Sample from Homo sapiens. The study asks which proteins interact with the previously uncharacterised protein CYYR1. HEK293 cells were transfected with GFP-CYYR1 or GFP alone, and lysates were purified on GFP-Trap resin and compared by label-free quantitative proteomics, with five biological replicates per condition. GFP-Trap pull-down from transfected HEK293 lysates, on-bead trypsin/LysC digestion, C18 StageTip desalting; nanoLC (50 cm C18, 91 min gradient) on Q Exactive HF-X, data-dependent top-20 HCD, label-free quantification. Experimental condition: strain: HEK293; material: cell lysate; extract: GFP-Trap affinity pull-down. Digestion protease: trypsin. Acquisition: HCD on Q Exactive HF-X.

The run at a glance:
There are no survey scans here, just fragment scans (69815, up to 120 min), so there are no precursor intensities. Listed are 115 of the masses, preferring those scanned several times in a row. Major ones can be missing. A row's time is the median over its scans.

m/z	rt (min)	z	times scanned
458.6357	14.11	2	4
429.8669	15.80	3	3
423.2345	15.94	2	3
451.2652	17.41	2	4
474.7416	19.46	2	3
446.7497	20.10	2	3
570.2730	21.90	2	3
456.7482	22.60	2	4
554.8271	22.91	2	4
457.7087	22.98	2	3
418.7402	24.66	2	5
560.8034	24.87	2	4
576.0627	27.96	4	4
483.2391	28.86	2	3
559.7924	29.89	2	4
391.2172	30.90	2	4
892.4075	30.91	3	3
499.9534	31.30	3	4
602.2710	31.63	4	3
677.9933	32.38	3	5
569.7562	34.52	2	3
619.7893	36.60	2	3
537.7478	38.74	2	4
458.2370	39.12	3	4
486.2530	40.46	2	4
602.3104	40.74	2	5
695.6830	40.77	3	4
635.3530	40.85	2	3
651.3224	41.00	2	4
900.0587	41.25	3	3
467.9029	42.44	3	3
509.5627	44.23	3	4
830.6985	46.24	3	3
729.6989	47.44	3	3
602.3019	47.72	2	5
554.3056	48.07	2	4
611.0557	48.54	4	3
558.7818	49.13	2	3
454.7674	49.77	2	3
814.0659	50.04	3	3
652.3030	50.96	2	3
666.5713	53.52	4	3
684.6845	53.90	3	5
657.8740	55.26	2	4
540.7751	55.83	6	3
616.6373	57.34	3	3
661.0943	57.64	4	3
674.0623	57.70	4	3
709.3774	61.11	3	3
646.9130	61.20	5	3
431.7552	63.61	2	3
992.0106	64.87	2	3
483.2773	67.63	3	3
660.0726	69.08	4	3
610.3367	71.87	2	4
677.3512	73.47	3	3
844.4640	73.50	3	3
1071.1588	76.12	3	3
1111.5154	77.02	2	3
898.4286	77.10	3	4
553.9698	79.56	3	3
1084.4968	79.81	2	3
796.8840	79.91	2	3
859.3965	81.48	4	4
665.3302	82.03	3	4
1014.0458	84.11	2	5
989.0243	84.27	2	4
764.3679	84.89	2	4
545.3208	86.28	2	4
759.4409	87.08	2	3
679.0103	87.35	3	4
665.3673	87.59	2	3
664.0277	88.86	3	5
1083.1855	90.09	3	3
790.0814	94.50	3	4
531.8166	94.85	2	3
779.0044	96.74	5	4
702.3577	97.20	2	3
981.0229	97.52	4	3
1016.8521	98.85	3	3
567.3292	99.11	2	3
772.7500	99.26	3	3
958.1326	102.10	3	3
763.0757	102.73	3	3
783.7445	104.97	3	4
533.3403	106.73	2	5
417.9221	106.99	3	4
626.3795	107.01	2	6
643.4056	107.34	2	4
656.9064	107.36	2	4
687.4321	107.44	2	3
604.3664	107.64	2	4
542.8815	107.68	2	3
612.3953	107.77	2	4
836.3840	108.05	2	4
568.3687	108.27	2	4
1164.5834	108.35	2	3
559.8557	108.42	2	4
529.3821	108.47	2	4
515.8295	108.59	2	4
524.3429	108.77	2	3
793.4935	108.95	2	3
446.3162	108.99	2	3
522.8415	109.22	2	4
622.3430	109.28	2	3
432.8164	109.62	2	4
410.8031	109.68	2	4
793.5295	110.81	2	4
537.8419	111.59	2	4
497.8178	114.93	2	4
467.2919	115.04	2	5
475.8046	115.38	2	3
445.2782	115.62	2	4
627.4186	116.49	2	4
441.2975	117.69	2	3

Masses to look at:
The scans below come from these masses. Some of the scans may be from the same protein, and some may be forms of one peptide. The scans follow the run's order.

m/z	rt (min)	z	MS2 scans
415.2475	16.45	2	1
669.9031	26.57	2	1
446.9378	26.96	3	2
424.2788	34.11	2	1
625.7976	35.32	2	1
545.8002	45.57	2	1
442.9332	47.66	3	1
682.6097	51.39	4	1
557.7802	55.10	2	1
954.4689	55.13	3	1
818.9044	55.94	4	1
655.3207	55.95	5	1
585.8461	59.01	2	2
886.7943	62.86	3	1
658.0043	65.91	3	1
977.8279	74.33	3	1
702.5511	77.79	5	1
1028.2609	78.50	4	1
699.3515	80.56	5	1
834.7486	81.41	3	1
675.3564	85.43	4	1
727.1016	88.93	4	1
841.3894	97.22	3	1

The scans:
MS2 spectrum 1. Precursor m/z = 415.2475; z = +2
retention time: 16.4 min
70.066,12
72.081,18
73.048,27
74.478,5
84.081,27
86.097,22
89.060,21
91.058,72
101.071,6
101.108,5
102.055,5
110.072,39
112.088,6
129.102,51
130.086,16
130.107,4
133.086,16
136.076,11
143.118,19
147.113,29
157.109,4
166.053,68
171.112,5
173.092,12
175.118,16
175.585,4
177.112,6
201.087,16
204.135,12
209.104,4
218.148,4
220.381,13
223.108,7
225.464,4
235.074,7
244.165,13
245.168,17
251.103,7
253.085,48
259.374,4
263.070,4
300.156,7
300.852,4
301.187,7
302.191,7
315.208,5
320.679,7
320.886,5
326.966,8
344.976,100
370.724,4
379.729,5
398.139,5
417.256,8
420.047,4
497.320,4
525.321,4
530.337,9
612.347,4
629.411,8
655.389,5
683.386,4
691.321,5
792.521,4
Fragment annotation: 175.118 y1, 417.256 y3, 530.337 y4, 629.411 y5, 315.208 y5 2+, 379.729 y6 2+, 201.087 b2, 300.156 b3, 157.109 y1-H2O, 370.724 y6-H2O 2+, 173.092 a2, 72.081 immonium V, 84.081 immonium K-NH3, 86.097 immonium L/I, 101.108 immonium K, 102.055 immonium E, 112.088 immonium R-NH3
Candidate: AEVIKNR
How sure: likely, 75%
Could also be: AEVLKNR [unlikely, 10%]
Protein: Ubiquitin carboxyl-terminal hydrolase 19 (USP19, O94966) (or a close relative)

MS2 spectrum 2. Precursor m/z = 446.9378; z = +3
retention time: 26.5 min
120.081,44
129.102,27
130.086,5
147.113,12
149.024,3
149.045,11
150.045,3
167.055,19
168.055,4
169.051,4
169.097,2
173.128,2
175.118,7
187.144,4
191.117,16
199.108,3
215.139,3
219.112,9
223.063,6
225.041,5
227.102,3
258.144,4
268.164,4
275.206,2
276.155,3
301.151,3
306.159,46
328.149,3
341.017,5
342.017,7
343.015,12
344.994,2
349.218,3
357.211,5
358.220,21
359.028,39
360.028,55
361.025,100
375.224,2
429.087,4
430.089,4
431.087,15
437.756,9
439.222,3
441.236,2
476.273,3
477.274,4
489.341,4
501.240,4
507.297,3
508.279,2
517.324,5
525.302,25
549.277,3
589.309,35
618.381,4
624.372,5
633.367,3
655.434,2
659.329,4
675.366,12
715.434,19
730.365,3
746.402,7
Fragment annotation: 147.113 y1, 275.206 y2, 489.341 y4, 618.381 y5, 715.434 y6, 358.220 y6 2+, 258.144 b2, 357.211 b3, 525.302 b5, 624.372 b6, 129.102 y1-H2O, 130.086 y1-NH3, 349.218 y6-H2O 2+, 507.297 b5-H2O, 508.279 b5-NH3
Candidate: KEVPAVPETLKK
How sure: confident, 99%
Could also be: none found
Protein: Large ribosomal subunit protein uL30 (RPL7, P18124)

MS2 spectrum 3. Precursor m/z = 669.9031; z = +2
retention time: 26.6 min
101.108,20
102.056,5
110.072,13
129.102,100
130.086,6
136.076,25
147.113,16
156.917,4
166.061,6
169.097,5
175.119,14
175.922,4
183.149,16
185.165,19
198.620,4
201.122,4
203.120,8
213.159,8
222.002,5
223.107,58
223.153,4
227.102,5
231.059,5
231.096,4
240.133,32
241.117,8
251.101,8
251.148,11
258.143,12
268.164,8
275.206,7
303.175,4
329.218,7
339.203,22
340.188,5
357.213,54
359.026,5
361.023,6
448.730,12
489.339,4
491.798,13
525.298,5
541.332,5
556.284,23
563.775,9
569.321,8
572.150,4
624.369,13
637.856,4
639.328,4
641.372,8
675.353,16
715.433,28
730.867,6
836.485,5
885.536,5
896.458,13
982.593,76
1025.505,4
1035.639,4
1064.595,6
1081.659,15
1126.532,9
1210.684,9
Same neutral mass as scan 2, at another charge and at about the same time. Recurring here: scan 2's b2, b3, b5, b6, y1, y2, y4 and y6.
Fragment annotation: 147.113 y1, 275.206 y2, 489.339 y4, 715.433 y6, 885.536 y8, 982.593 y9, 491.798 y9 2+, 1081.659 y10, 541.332 y10 2+, 1210.684 y11, 258.143 b2, 357.213 b3, 525.298 b5, 624.369 b6, 1064.595 b10, 129.102 y1-H2O, 130.086 y1-NH3, 240.133 b2-H2O, 241.117 b2-NH3, 339.203 b3-H2O, 340.188 b3-NH3, 101.108 a1, 329.218 a3, 169.097 internal PA, 227.102 internal PE, 231.096 internal ET, 268.164 internal VPA, 102.056 immonium E
Candidate: KEVPAVPETLKK
How sure: confident, 99%
Could also be: none found
Protein: Large ribosomal subunit protein uL30 (RPL7, P18124)

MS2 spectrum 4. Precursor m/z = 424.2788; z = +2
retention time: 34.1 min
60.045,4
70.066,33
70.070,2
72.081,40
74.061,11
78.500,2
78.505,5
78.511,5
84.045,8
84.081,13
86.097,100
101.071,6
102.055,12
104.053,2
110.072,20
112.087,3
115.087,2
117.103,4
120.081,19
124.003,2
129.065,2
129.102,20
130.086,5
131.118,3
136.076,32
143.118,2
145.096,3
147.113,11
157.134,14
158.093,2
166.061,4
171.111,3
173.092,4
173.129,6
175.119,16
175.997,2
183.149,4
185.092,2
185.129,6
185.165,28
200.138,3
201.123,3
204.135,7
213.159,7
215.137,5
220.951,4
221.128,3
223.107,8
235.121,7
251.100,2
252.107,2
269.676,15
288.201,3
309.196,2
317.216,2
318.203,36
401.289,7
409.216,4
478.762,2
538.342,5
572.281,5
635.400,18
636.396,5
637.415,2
Fragment annotation: no ion series assigned
Candidate: unassigned

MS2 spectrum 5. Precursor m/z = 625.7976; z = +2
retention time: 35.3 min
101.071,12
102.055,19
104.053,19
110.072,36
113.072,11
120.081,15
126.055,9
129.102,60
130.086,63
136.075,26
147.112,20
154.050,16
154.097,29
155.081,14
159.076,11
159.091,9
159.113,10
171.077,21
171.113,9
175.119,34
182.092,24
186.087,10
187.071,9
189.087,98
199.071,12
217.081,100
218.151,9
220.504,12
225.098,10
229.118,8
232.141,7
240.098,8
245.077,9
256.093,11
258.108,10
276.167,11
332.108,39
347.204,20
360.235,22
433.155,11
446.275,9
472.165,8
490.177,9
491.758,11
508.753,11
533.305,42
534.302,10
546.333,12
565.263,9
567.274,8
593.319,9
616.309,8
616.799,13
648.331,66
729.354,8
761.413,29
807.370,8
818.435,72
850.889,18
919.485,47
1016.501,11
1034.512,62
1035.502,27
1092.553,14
Fragment annotation: 175.119 y1, 276.167 y2, 347.204 y3, 446.275 y4, 533.305 y5, 648.331 y6, 761.413 y7, 818.435 y8, 919.485 y9, 1034.512 y10, 217.081 b2, 332.108 b3, 433.155 b4, 490.177 b5, 1016.501 y10-H2O, 508.753 y10-H2O 2+, 199.071 b2-H2O, 472.165 b5-H2O, 189.087 a2, 159.076 internal TG, 171.113 internal GL, 229.118 internal LD, 245.077 internal ED, 102.055 immonium E
Candidate: SEDTGLDSVATR
How sure: confident, 99%
Could also be: none found
Protein: Ubiquitin carboxyl-terminal hydrolase 19 (USP19, O94966)

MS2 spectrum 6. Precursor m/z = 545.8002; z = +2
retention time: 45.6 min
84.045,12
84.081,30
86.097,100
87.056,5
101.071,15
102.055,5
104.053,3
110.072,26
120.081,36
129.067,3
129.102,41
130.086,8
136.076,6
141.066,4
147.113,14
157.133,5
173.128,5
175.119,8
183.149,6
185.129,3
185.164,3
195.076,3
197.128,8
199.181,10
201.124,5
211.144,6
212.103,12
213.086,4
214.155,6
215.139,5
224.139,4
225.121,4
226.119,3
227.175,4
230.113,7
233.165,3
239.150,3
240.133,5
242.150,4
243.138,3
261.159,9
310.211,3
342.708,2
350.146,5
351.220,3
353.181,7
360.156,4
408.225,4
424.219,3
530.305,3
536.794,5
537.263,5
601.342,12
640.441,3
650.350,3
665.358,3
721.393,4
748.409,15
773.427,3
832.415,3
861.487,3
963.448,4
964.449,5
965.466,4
Fragment annotation: 147.113 y1, 261.159 y2, 408.225 y3, 537.263 y4, 650.350 y5, 721.393 y6, 242.150 b2, 129.102 y1-H2O, 130.086 y1-NH3, 832.415 y7-NH3, 224.139 b2-H2O, 225.121 b2-NH3, 353.181 b3-NH3, 424.219 b4-NH3, 665.358 b6-H2O, 101.071 a1, 214.155 a2, 536.794 prec-H2O 2+, 157.133 internal AI-CO, 185.129 internal AI, 84.045 immonium E-H2O, 84.081 immonium K-NH3, 86.097 immonium L/I, 87.056 immonium N, 102.055 immonium E, 120.081 immonium F
Candidate: QLQAIEFNK
How sure: probable, 90%
Could also be: none found
Protein: Signal recognition particle subunit SRP72 (SRP72, O76094)

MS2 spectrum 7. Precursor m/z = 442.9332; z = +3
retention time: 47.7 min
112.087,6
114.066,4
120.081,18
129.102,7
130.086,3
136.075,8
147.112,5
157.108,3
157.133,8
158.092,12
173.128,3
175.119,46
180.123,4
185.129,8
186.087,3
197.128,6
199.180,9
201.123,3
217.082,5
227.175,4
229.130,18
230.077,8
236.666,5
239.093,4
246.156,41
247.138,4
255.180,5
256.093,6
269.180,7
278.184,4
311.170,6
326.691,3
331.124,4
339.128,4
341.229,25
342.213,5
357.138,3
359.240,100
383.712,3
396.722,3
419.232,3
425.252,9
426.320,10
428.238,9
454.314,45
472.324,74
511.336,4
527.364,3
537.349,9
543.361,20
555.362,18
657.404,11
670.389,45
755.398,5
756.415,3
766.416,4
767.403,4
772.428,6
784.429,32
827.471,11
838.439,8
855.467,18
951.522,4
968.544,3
Fragment annotation: 175.119 y1, 246.156 y2, 359.240 y3, 180.123 y3 2+, 472.324 y4, 236.666 y4 2+, 543.361 y5, 657.404 y6, 772.428 y7, 341.229 b3, 454.314 b4, 555.362 b5, 278.184 b5 2+, 670.389 b6, 784.429 b7, 855.467 b8, 428.238 b8 2+, 968.544 b9, 157.108 y1-H2O, 158.092 y1-NH3, 229.130 y2-NH3, 342.213 y3-NH3, 755.398 y7-NH3, 537.349 b5-H2O, 269.180 b5-H2O 2+, 326.691 b6-H2O 2+, 766.416 b7-H2O, 767.403 b7-NH3, 383.712 b7-H2O 2+, 838.439 b8-NH3, 419.232 b8-H2O 2+, 951.522 b9-NH3, 426.320 a4, 527.364 a5, 827.471 a8, 157.133 internal IA-CO, 185.129 internal IA, 186.087 internal NA, 199.180 internal LI-CO, 217.082 internal TD, 227.175 internal LI, 230.077 internal DN, 331.124 internal TDN, 112.087 immonium R-NH3
Candidate: RIALTDNALIAR
How sure: confident, 99%
Could also be: none found
Protein: Large ribosomal subunit protein uL30 (RPL7, P18124)

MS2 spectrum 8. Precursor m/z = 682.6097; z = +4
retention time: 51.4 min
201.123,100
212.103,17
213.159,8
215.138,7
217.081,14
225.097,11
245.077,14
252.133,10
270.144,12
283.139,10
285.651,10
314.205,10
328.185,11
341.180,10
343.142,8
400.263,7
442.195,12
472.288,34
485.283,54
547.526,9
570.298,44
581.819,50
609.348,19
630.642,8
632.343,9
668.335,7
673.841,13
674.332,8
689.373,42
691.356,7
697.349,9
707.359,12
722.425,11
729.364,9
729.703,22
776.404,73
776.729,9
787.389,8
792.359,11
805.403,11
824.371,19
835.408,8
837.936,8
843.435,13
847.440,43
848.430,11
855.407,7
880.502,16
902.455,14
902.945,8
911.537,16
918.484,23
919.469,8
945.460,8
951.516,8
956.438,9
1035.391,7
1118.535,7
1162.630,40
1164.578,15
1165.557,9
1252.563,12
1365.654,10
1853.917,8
Fragment annotation: 472.288 y4, 609.348 y5, 722.425 y6, 880.502 y8, 1162.630 y11, 581.819 y11 2+, 837.936 y16 2+, 776.404 y22 3+, 805.403 y23 3+, 201.123 b2, 314.205 b3, 283.139 internal PNA
Candidate: TVLSSSLNNHPQTSVPNASALHPSLR
How sure: probable, 90%
Could also be: none found
Protein: CREB-regulated transcription coactivator 3 (CRTC3, Q6UUV7)

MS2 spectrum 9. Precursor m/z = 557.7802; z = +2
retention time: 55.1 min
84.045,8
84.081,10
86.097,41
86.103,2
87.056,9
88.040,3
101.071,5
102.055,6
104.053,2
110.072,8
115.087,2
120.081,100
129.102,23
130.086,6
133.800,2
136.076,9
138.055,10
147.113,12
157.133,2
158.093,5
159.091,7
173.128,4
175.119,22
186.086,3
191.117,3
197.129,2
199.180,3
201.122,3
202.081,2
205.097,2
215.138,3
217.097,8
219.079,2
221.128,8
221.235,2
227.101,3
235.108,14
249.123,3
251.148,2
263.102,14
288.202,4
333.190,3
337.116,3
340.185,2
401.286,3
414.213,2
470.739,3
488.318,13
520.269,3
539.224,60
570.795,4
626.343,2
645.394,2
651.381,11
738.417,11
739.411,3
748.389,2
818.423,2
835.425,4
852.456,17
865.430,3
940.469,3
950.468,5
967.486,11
Fragment annotation: 175.119 y1, 288.202 y2, 401.286 y3, 488.318 y4, 651.381 y5, 738.417 y6, 852.456 y7, 967.486 y8, 263.102 b2, 158.093 y1-NH3, 835.425 y7-NH3, 235.108 a2, 173.128 internal SL-CO, 201.122 internal SL, 202.081 internal NS, 86.097 immonium L/I, 87.056 immonium N, 88.040 immonium D, 120.081 immonium F, 136.076 immonium Y
Candidate: FDNSYSLLR
How sure: confident, 99%
Could also be: none found
Protein: Protein TMED8 (TMED8, Q6PL24)

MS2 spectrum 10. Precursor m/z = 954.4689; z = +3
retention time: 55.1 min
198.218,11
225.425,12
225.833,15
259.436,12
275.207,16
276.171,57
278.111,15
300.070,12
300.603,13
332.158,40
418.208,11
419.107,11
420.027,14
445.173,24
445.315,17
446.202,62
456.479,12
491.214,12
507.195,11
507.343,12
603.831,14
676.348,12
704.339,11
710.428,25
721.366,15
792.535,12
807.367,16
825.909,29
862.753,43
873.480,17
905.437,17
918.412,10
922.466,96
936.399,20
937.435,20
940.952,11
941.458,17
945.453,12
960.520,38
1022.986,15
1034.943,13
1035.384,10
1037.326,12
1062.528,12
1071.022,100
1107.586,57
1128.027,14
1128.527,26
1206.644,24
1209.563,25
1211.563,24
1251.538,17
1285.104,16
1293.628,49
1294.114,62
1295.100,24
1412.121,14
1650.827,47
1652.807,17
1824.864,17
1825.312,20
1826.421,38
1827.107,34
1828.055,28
Fragment annotation: 275.207 y2, 445.315 y4, 710.428 y6, 873.480 y7, 960.520 y8, 1107.586 y9, 1206.644 y10, 603.831 y10 2+, 1650.827 y14, 825.909 y14 2+, 940.952 y16 2+, 1071.022 y18 2+, 1128.027 y19 2+, 1209.563 y20 2+, 1293.628 y22 2+, 905.437 y23 3+, 276.171 b2, 721.366 b6, 1211.563 b10, 1294.114 b22 2+, 1062.528 y18-NH3 2+, 704.339 b6-NH3, 1285.104 b22-H2O 2+, 278.111 internal YN, 332.158 internal PAY, 445.173 internal EPSM, 446.202 internal PAYN, 491.214 internal PYTE, 941.458 y16 2+ isotope, 1128.527 y19 2+ isotope
Candidate: FKPAYNPYTEPSMEVFSYHQGLKK
How sure: confident, 99%
Could also be: none found
Protein: Phenylalanine--tRNA ligase alpha subunit (FARSA, Q9Y285)

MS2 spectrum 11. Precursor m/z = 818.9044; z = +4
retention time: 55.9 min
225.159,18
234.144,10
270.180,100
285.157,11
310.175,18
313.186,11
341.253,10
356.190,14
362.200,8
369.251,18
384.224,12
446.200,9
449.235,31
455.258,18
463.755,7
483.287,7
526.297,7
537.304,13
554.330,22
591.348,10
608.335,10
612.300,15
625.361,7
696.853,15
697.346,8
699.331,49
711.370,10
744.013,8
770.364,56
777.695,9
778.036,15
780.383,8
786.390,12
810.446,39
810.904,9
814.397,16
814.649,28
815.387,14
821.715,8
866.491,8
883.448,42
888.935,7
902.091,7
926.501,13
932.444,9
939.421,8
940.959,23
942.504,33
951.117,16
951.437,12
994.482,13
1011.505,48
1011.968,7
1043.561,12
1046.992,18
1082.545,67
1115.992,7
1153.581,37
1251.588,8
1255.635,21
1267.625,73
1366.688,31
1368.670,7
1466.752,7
Fragment annotation: 310.175 y2, 942.504 y7, 1043.561 y8, 940.959 y16 2+, 770.364 y19 3+, 821.715 y21 3+, 902.091 y24 3+, 285.157 b5 2+, 711.370 b7, 356.190 b7 2+, 810.446 b8, 1255.635 b12, 696.853 b13 2+, 888.935 b17 2+, 1046.992 b20 2+, 744.013 b21 3+, 777.695 b22 3+, 932.444 y16-NH3 2+, 780.383 b15-NH3 2+, 814.397 prec-H2O 4+, 814.649 prec-NH3 4+, 446.200 internal PGYQ, 778.036 b22 3+ isotope
Candidate: VSRPEAAVPGYQHPSEAMNAHTPQFFIYK
How sure: probable, 90%
Could also be: none found
Protein: Ubiquitin carboxyl-terminal hydrolase 19 (USP19, O94966)
Probable co-eluting peptide: AVVVNAAQLASYSQSK, 2+, precursor 818.44. Ions: 234.144 y2, 270.180 b3, 362.200 y3, 369.251 b4, 449.235 y4, 483.287 b5, 554.330 b6, 612.300 y5, 625.361 b7, 699.331 y6, 883.448 y8, 1011.505 y9, 1082.545 y10, 1153.581 y11, 1267.625 y12, 1366.688 y13

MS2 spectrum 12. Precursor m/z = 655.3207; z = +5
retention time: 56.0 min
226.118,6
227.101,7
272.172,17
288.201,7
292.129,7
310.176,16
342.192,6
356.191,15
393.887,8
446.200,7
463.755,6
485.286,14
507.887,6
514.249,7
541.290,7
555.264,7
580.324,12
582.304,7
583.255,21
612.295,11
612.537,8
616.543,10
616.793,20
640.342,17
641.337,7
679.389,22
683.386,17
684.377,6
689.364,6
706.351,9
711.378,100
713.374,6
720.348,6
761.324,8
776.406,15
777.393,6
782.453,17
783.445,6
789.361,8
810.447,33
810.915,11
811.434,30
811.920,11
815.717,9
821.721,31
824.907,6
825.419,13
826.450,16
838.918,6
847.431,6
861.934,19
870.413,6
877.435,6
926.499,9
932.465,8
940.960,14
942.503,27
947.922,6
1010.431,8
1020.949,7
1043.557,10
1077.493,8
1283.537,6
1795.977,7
Same neutral mass as scan 11, at another charge and at about the same time. Shared peaks include that scan's b7, b7 2+, b8, y2, y7, y8, y16 2+ and y21 3+.
Fragment annotation: 310.176 y2, 942.503 y7, 1043.557 y8, 940.960 y16 2+, 821.721 y21 3+, 640.342 b6, 711.378 b7, 356.191 b7 2+, 810.447 b8, 582.304 y9-NH3 2+, 683.386 a7, 782.453 a8, 446.200 internal PGYQ
Candidate: VSRPEAAVPGYQHPSEAMNAHTPQFFIYK
How sure: probable, 90%
Could also be: none found
Protein: Ubiquitin carboxyl-terminal hydrolase 19 (USP19, O94966)

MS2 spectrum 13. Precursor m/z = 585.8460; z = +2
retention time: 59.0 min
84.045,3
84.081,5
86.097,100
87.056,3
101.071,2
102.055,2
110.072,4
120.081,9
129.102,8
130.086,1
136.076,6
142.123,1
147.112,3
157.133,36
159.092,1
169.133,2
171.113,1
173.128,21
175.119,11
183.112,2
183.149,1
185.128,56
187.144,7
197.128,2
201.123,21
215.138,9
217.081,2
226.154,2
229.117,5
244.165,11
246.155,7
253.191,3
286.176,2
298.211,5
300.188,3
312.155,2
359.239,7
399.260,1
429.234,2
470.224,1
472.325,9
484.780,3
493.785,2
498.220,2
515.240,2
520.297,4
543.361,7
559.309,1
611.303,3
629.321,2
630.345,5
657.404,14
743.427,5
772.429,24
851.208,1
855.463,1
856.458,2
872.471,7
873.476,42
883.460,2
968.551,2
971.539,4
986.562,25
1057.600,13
Compared with scan 7, this peptide measures about 156.10 Da lighter. Shared peaks include that scan's y1, y2, y3, y4, y5, y6 and y7. Shifted by that mass: that scan's b3 to 185.128 (b2 here), b4 to 298.211 (b3 here), b5 to 399.260 (b4 here).
Fragment annotation: 175.119 y1, 246.155 y2, 359.239 y3, 472.325 y4, 543.361 y5, 657.404 y6, 772.429 y7, 873.476 y8, 986.562 y9, 493.785 y9 2+, 1057.600 y10, 185.128 b2, 298.211 b3, 399.260 b4, 855.463 y8-H2O, 856.458 y8-NH3, 968.551 y9-H2O, 484.780 y9-H2O 2+, 520.297 y10-H2O 2+, 611.303 b6-NH3, 157.133 a2, 187.144 internal LT-CO, 197.128 internal LT-H2O, 215.138 internal LT, 217.081 internal TD, 286.176 internal ALT, 86.097 immonium L/I, 87.056 immonium N
Candidate: IALTDNALIAR
How sure: confident, 99%
Could also be: none found
Protein: Large ribosomal subunit protein uL30 (RPL7, P18124)

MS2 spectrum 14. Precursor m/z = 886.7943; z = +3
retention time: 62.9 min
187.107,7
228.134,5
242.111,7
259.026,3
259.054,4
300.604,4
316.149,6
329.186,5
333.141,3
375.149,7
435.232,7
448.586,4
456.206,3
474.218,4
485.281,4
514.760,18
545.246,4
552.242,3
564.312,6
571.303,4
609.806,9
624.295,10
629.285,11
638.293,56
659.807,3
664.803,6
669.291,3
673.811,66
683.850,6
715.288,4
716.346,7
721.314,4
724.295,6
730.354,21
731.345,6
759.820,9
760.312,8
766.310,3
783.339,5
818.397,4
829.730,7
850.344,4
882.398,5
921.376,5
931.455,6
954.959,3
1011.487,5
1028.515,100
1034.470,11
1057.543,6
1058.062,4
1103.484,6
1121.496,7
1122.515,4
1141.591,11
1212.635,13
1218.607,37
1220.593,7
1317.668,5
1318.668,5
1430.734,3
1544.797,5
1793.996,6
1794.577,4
Fragment annotation: 435.232 y3, 1218.607 y10, 609.806 y10 2+, 1317.668 y11, 1544.797 y13, 375.149 b4, 474.218 b5, 242.111 b3-H2O, 456.206 b5-H2O, 1318.668 y11 isotope
Candidate: ASTDVAGQAVTINLVPTEEQAKPYR
How sure: probable, 90%
Could also be: none found
Protein: Inactive tyrosine-protein kinase PEAK1 (PEAK1, Q9H792)

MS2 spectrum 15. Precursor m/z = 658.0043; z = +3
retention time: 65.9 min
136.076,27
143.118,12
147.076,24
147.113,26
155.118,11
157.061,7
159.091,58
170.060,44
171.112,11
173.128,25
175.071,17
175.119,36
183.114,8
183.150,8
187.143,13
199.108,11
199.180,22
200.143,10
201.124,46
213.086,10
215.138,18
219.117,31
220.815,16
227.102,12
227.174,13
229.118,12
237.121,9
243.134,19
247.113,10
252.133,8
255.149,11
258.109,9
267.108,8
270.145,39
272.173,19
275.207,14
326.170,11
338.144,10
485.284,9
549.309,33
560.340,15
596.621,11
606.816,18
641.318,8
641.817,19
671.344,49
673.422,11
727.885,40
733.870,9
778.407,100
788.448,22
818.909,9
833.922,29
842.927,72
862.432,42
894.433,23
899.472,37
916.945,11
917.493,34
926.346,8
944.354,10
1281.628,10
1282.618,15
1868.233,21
Fragment annotation: 175.119 y1, 549.309 y9 2+, 606.816 y10 2+, 671.344 y11 2+, 727.885 y12 2+, 778.407 y13 2+, 842.927 y14 2+, 899.472 y15 2+, 175.071 b2, 833.922 y14-H2O 2+, 157.061 b2-H2O, 270.145 b3-H2O, 147.076 a2
Candidate: SSLETLEDIEENAPLRR
How sure: confident, 99%
Could also be: none found
Protein: CDK5 and ABL1 enzyme substrate 1 (CABLES1, Q8TDN4)

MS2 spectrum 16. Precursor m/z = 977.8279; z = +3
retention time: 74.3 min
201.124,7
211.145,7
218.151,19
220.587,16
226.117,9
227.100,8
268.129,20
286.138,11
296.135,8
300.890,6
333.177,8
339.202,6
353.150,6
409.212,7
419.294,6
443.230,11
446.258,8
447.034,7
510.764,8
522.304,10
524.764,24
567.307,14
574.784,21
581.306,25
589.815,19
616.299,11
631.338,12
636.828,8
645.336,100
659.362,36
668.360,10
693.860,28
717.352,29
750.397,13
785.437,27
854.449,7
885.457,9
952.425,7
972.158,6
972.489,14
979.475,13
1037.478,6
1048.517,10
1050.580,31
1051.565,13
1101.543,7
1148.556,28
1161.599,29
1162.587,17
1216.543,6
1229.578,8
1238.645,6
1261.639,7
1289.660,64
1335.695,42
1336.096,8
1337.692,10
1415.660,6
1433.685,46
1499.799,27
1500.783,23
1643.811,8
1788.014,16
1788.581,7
Fragment annotation: no ion series assigned
Candidate: none found

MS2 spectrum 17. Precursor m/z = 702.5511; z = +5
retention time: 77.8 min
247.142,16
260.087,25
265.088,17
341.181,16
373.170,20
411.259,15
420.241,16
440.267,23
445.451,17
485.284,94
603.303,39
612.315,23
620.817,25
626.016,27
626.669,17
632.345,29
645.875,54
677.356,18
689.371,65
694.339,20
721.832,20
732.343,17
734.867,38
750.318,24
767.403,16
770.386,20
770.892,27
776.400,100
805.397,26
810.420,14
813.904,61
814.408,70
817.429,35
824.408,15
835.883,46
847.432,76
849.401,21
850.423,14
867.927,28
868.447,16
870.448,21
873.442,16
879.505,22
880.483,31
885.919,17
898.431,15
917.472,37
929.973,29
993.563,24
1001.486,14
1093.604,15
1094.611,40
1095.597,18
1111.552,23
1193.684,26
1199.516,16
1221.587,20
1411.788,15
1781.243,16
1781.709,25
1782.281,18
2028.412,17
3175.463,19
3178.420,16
Fragment annotation: 440.267 y3, 612.315 y5, 620.817 y11 2+, 677.356 y12 2+, 734.867 y13 2+, 770.386 y14 2+, 813.904 y15 2+, 870.448 y16 2+, 260.087 b3, 373.170 b4, 732.343 b7, 721.832 b14 2+, 835.883 b16 2+, 805.397 y15-NH3 2+, 770.892 y14 2+ isotope, 814.408 y15 2+ isotope
Candidate: SGDIVM[Oxidation]IQSEHTGAIDVLSADLESADLLGDHRK
How sure: probable, 90%
Could also be: none found
Protein: Protein TMED8 (TMED8, Q6PL24)

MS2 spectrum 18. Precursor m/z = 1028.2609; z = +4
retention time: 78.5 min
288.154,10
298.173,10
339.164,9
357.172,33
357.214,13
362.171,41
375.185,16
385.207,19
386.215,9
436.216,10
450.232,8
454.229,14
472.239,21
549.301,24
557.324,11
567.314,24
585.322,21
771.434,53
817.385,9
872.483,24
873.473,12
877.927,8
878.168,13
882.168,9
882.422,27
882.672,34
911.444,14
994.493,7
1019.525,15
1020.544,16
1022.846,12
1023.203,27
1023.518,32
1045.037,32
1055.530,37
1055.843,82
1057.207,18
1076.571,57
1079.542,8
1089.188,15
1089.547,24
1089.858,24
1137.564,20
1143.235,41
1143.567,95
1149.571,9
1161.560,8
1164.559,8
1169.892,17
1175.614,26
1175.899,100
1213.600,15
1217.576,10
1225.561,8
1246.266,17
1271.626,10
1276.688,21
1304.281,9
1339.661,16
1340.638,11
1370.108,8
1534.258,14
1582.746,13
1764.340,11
Fragment annotation: 771.434 y7, 386.215 y7 2+, 872.483 y8, 1076.571 y10, 1276.688 y12, 911.444 y17 2+, 1045.037 y20 2+, 1534.258 y29 2+, 1582.746 y30 2+, 1055.530 y30 3+, 1089.188 y31 3+, 1143.567 y32 3+, 1175.899 y33 3+, 1213.600 y34 3+, 288.154 b3, 375.185 b4, 472.239 b5, 585.322 b6, 1079.542 y21-H3PO4 2+, 357.172 b4-H2O, 454.229 b5-H2O, 567.314 b6-H2O, 1340.638 b26-NH3 2+, 298.173 internal SPI, 362.171 internal PYT, 385.207 internal SSPI
Candidate: TVSSPIPYTPSPSSSRPIS[Phospho]PGLSYASHTVGFTPPTSLTR
How sure: possible, 45%
Could also be: TVSSPIPYTPS[Phospho]PSSSRPISPGLSYASHTVGFTPPTSLTR [unlikely, 20%]; TVSSPIPYT[Phospho]PSPSSSRPISPGLSYASHTVGFTPPTSLTR [unlikely, 10%]
Protein: Coiled-coil domain-containing protein 6 (CCDC6, Q16204), if the peptide is right

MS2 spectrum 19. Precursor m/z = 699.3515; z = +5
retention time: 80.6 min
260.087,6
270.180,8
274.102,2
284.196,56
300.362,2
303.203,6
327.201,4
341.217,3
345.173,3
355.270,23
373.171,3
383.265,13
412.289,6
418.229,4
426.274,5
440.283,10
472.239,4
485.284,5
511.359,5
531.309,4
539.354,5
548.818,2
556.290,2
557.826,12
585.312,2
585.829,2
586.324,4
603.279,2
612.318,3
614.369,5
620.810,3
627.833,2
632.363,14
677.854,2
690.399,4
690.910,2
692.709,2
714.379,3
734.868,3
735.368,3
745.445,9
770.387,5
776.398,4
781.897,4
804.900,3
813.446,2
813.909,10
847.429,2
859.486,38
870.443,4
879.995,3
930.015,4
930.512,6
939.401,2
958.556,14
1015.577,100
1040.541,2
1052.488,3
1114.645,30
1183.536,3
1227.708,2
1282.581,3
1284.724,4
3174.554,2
Relative to scan 17, the neutral mass is about 16.00 Da lighter. Shared peaks include scan 17's b3, b4, y5, y11 2+, y13 2+, y15 2+ and y16 2+.
Fragment annotation: 612.318 y5, 556.290 y10 2+, 620.810 y11 2+, 734.868 y13 2+, 813.909 y15 2+, 870.443 y16 2+, 260.087 b3, 373.171 b4, 472.239 b5, 603.279 b6, 770.387 b15 2+, 804.900 y15-H2O 2+, 345.173 a4, 735.368 y13 2+ isotope
Candidate: SGDIVMIQSEHTGAIDVLSADLESADLLGDHRK
How sure: probable, 90%
Could also be: none found
Protein: Protein TMED8 (TMED8, Q6PL24)
Probable co-eluting peptide: LGLVGVNLTLDGVK, 2+, precursor 699.42. Ions: 284.196 b3, 303.203 y3, 383.265 b4, 418.229 y4, 440.283 b5, 531.309 y5, 539.354 b6, 632.363 y6, 745.445 y7, 859.486 y8, 958.556 y9, 1015.577 y10, 1114.645 y11

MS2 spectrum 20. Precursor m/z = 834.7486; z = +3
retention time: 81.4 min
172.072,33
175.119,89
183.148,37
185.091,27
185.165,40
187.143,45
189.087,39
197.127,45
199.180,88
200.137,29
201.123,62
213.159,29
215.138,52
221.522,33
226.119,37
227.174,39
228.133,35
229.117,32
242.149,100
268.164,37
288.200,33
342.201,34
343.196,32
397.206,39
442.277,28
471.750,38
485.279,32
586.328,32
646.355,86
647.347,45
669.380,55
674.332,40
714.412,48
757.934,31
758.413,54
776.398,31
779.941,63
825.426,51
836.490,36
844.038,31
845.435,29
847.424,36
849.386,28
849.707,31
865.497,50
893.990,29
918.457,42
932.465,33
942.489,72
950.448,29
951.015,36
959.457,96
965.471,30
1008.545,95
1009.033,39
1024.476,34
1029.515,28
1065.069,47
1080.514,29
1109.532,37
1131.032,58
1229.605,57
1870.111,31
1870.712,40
Fragment annotation: 175.119 y1, 674.332 y6, 918.457 y8, 959.457 y16 2+, 1080.514 y18 2+, 1131.032 y19 2+, 242.149 b2, 343.196 b3, 950.448 y16-H2O 2+, 849.386 b14-H2O 2+
Candidate: IQTLEPDNWMKEVMLFGHGTR
How sure: probable, 90%
Could also be: none found
Protein: Radical S-adenosyl methionine domain-containing protein 1, mitochondrial (RSAD1, Q9HA92)

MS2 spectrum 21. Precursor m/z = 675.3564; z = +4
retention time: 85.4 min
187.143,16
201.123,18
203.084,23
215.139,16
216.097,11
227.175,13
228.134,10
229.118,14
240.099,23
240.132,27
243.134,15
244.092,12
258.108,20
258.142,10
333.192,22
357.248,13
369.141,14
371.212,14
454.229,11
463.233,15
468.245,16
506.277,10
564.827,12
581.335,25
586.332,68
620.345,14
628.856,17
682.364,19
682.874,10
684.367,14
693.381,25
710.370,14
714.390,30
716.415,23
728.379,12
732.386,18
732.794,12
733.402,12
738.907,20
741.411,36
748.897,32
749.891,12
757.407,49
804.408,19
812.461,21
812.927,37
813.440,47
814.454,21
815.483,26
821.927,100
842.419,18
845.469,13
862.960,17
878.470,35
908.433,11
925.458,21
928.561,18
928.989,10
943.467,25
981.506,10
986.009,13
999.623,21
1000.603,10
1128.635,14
Fragment annotation: 333.192 y2, 716.415 y5, 815.483 y6, 928.561 y7, 1128.635 y9, 564.827 y9 2+, 628.856 y10 2+, 693.381 y11 2+, 757.407 y12 2+, 821.927 y13 2+, 878.470 y14 2+, 928.989 y15 2+, 986.009 y16 2+, 258.142 b2, 728.379 b6, 842.419 b7, 943.467 b8, 620.345 y10-NH3 2+, 684.367 y11-H2O 2+, 748.897 y12-NH3 2+, 812.927 y13-H2O 2+, 240.132 b2-H2O, 468.245 b4-H2O, 581.335 b5-H2O, 710.370 b6-H2O, 925.458 b8-H2O, 463.233 b8-H2O 2+, 187.143 internal TL-CO, 201.123 internal ID-CO, 215.139 internal TL, 216.097 internal NT, 229.118 internal ID, 243.134 internal LE, 244.092 internal EN, 258.108 internal EQ
Candidate: EKIDLENTLEQEQEALVNRLWK
How sure: confident, 99%
Could also be: none found
Protein: Coiled-coil domain-containing protein 6 (CCDC6, Q16204)

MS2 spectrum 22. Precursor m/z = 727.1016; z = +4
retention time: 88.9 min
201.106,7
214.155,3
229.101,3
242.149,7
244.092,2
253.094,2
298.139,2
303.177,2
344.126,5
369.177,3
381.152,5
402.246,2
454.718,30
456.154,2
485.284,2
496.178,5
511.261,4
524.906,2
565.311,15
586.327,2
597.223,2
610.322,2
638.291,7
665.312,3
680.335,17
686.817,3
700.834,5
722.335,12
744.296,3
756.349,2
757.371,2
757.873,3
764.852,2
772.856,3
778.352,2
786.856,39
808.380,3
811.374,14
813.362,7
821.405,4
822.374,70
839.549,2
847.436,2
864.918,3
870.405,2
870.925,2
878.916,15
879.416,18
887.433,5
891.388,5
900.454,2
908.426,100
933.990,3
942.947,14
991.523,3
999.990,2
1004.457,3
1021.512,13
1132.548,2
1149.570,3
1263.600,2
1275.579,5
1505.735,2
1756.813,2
Fragment annotation: 303.177 y2, 402.246 y3, 565.311 y4, 680.335 y5, 811.374 y6, 908.426 y7, 454.718 y7 2+, 1021.512 y8, 511.261 y8 2+, 1149.570 y9, 244.092 b2, 381.152 b3, 496.178 b4, 597.223 b5, 744.296 b6, 1275.579 b10, 638.291 b10 2+, 686.817 b11 2+, 722.335 b12 2+, 786.856 b13 2+, 524.906 b13 3+, 822.374 b14 2+, 1756.813 b15, 878.916 b15 2+, 942.947 b16 2+, 1132.548 y9-NH3, 864.918 y15-NH3 2+, 813.362 b14-H2O 2+, 870.405 b15-NH3 2+, 201.106 internal PM-CO, 214.155 internal LQ-CO, 229.101 internal PM, 242.149 internal LQ, 253.094 internal HD, 298.139 internal PAE, 344.126 internal PMD, 369.177 internal PAEA, 610.322 internal PAEALQ, 879.416 b15 2+ isotope
Candidate: DQHDTFFLRDPAEALQLPMDYVQR
How sure: confident, 99%
Could also be: none found
Protein: Phenylalanine--tRNA ligase alpha subunit (FARSA, Q9Y285)

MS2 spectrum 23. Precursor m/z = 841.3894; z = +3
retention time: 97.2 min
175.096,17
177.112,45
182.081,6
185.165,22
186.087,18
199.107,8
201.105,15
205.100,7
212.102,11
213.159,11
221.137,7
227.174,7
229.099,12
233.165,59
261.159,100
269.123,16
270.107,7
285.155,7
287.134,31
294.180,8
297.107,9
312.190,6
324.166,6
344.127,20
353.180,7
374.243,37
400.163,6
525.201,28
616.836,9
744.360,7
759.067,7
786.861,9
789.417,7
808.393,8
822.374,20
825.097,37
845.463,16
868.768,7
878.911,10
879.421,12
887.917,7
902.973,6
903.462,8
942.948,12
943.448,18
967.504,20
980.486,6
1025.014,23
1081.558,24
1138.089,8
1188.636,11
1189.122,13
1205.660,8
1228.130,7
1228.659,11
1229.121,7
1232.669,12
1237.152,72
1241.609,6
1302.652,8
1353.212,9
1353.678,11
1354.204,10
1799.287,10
Against scan 22, the neutral mass is about 383.23 Da lighter. Shared peaks include that scan's b13 2+, b14 2+, b15 2+ and b16 2+. Moved by the same mass: scan 22's y4 to 182.081 (y1 here), y5 to 297.107 (y2 here), y7 to 525.201 (y4 here).
Fragment annotation: 182.081 y1, 297.107 y2, 525.201 y4, 879.421 y7, 786.861 b13 2+, 822.374 b14 2+, 878.911 b15 2+, 942.948 b16 2+, 943.448 b16 2+ isotope
Candidate: DQHDTFFLRDPAEALQLPMDY
How sure: probable, 90%
Could also be: none found
Protein: Phenylalanine--tRNA ligase alpha subunit (FARSA, Q9Y285)

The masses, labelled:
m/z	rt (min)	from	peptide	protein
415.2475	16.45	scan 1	AEVIKNR (I or L uncertain)	USP19 (or a close relative)
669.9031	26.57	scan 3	KEVPAVPETLKK	RPL7
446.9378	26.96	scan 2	KEVPAVPETLKK	RPL7
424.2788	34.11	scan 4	unlabelled	-
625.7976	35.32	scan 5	SEDTGLDSVATR	USP19
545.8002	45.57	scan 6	QLQAIEFNK	SRP72
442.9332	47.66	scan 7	RIALTDNALIAR	RPL7
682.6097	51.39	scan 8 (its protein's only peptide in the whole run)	TVLSSSLNNHPQTSVPNASALHPSLR	CRTC3 (rests on one peptide)
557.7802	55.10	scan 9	FDNSYSLLR	TMED8
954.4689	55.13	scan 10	FKPAYNPYTEPSMEVFSYHQGLKK	FARSA
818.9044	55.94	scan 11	VSRPEAAVPGYQHPSEAMNAHTPQFFIYK	USP19
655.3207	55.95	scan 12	VSRPEAAVPGYQHPSEAMNAHTPQFFIYK	USP19
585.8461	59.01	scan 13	IALTDNALIAR	RPL7
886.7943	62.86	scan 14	ASTDVAGQAVTINLVPTEEQAKPYR	PEAK1
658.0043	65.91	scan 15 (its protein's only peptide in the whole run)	SSLETLEDIEENAPLRR	CABLES1 (rests on one peptide)
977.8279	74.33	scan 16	unlabelled	-
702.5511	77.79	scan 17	SGDIVM[Oxidation]IQSEHTGAIDVLSADLESADLLGDHRK	TMED8
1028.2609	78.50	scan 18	TVSSPIPYTPSPSSSRPIS[Phospho]PGLSYASHTVGFTPPTSLTR (only a guess)	CCDC6, if the peptide is right
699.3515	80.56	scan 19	SGDIVMIQSEHTGAIDVLSADLESADLLGDHRK	TMED8
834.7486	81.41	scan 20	IQTLEPDNWMKEVMLFGHGTR	RSAD1
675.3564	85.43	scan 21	EKIDLENTLEQEQEALVNRLWK	CCDC6
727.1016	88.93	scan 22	DQHDTFFLRDPAEALQLPMDYVQR	FARSA
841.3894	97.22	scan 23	DQHDTFFLRDPAEALQLPMDY	FARSA

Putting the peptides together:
- Scans 1, 5, 11 and 12: 3 peptides of Ubiquitin carboxyl-terminal hydrolase 19 (USP19, O94966). These scans cover residues 434-445, 731-737 and 965-993 of its 1318 residues. 1 of the peptides could also come from a close relative.
- Scans 2, 3, 7 and 13: 3 peptides of Large ribosomal subunit protein uL30 (RPL7, P18124). These scans cover residues 9-20 and 166-177 of its 248 residues.
- Scans 9, 17 and 19: 2 peptides of Protein TMED8 (TMED8, Q6PL24). These scans cover residues 119-151 and 305-313 of its 325 residues.
- Scans 10, 22 and 23: 3 peptides of Phenylalanine--tRNA ligase alpha subunit (FARSA, Q9Y285). These scans cover residues 272-295 and 405-428 of its 508 residues.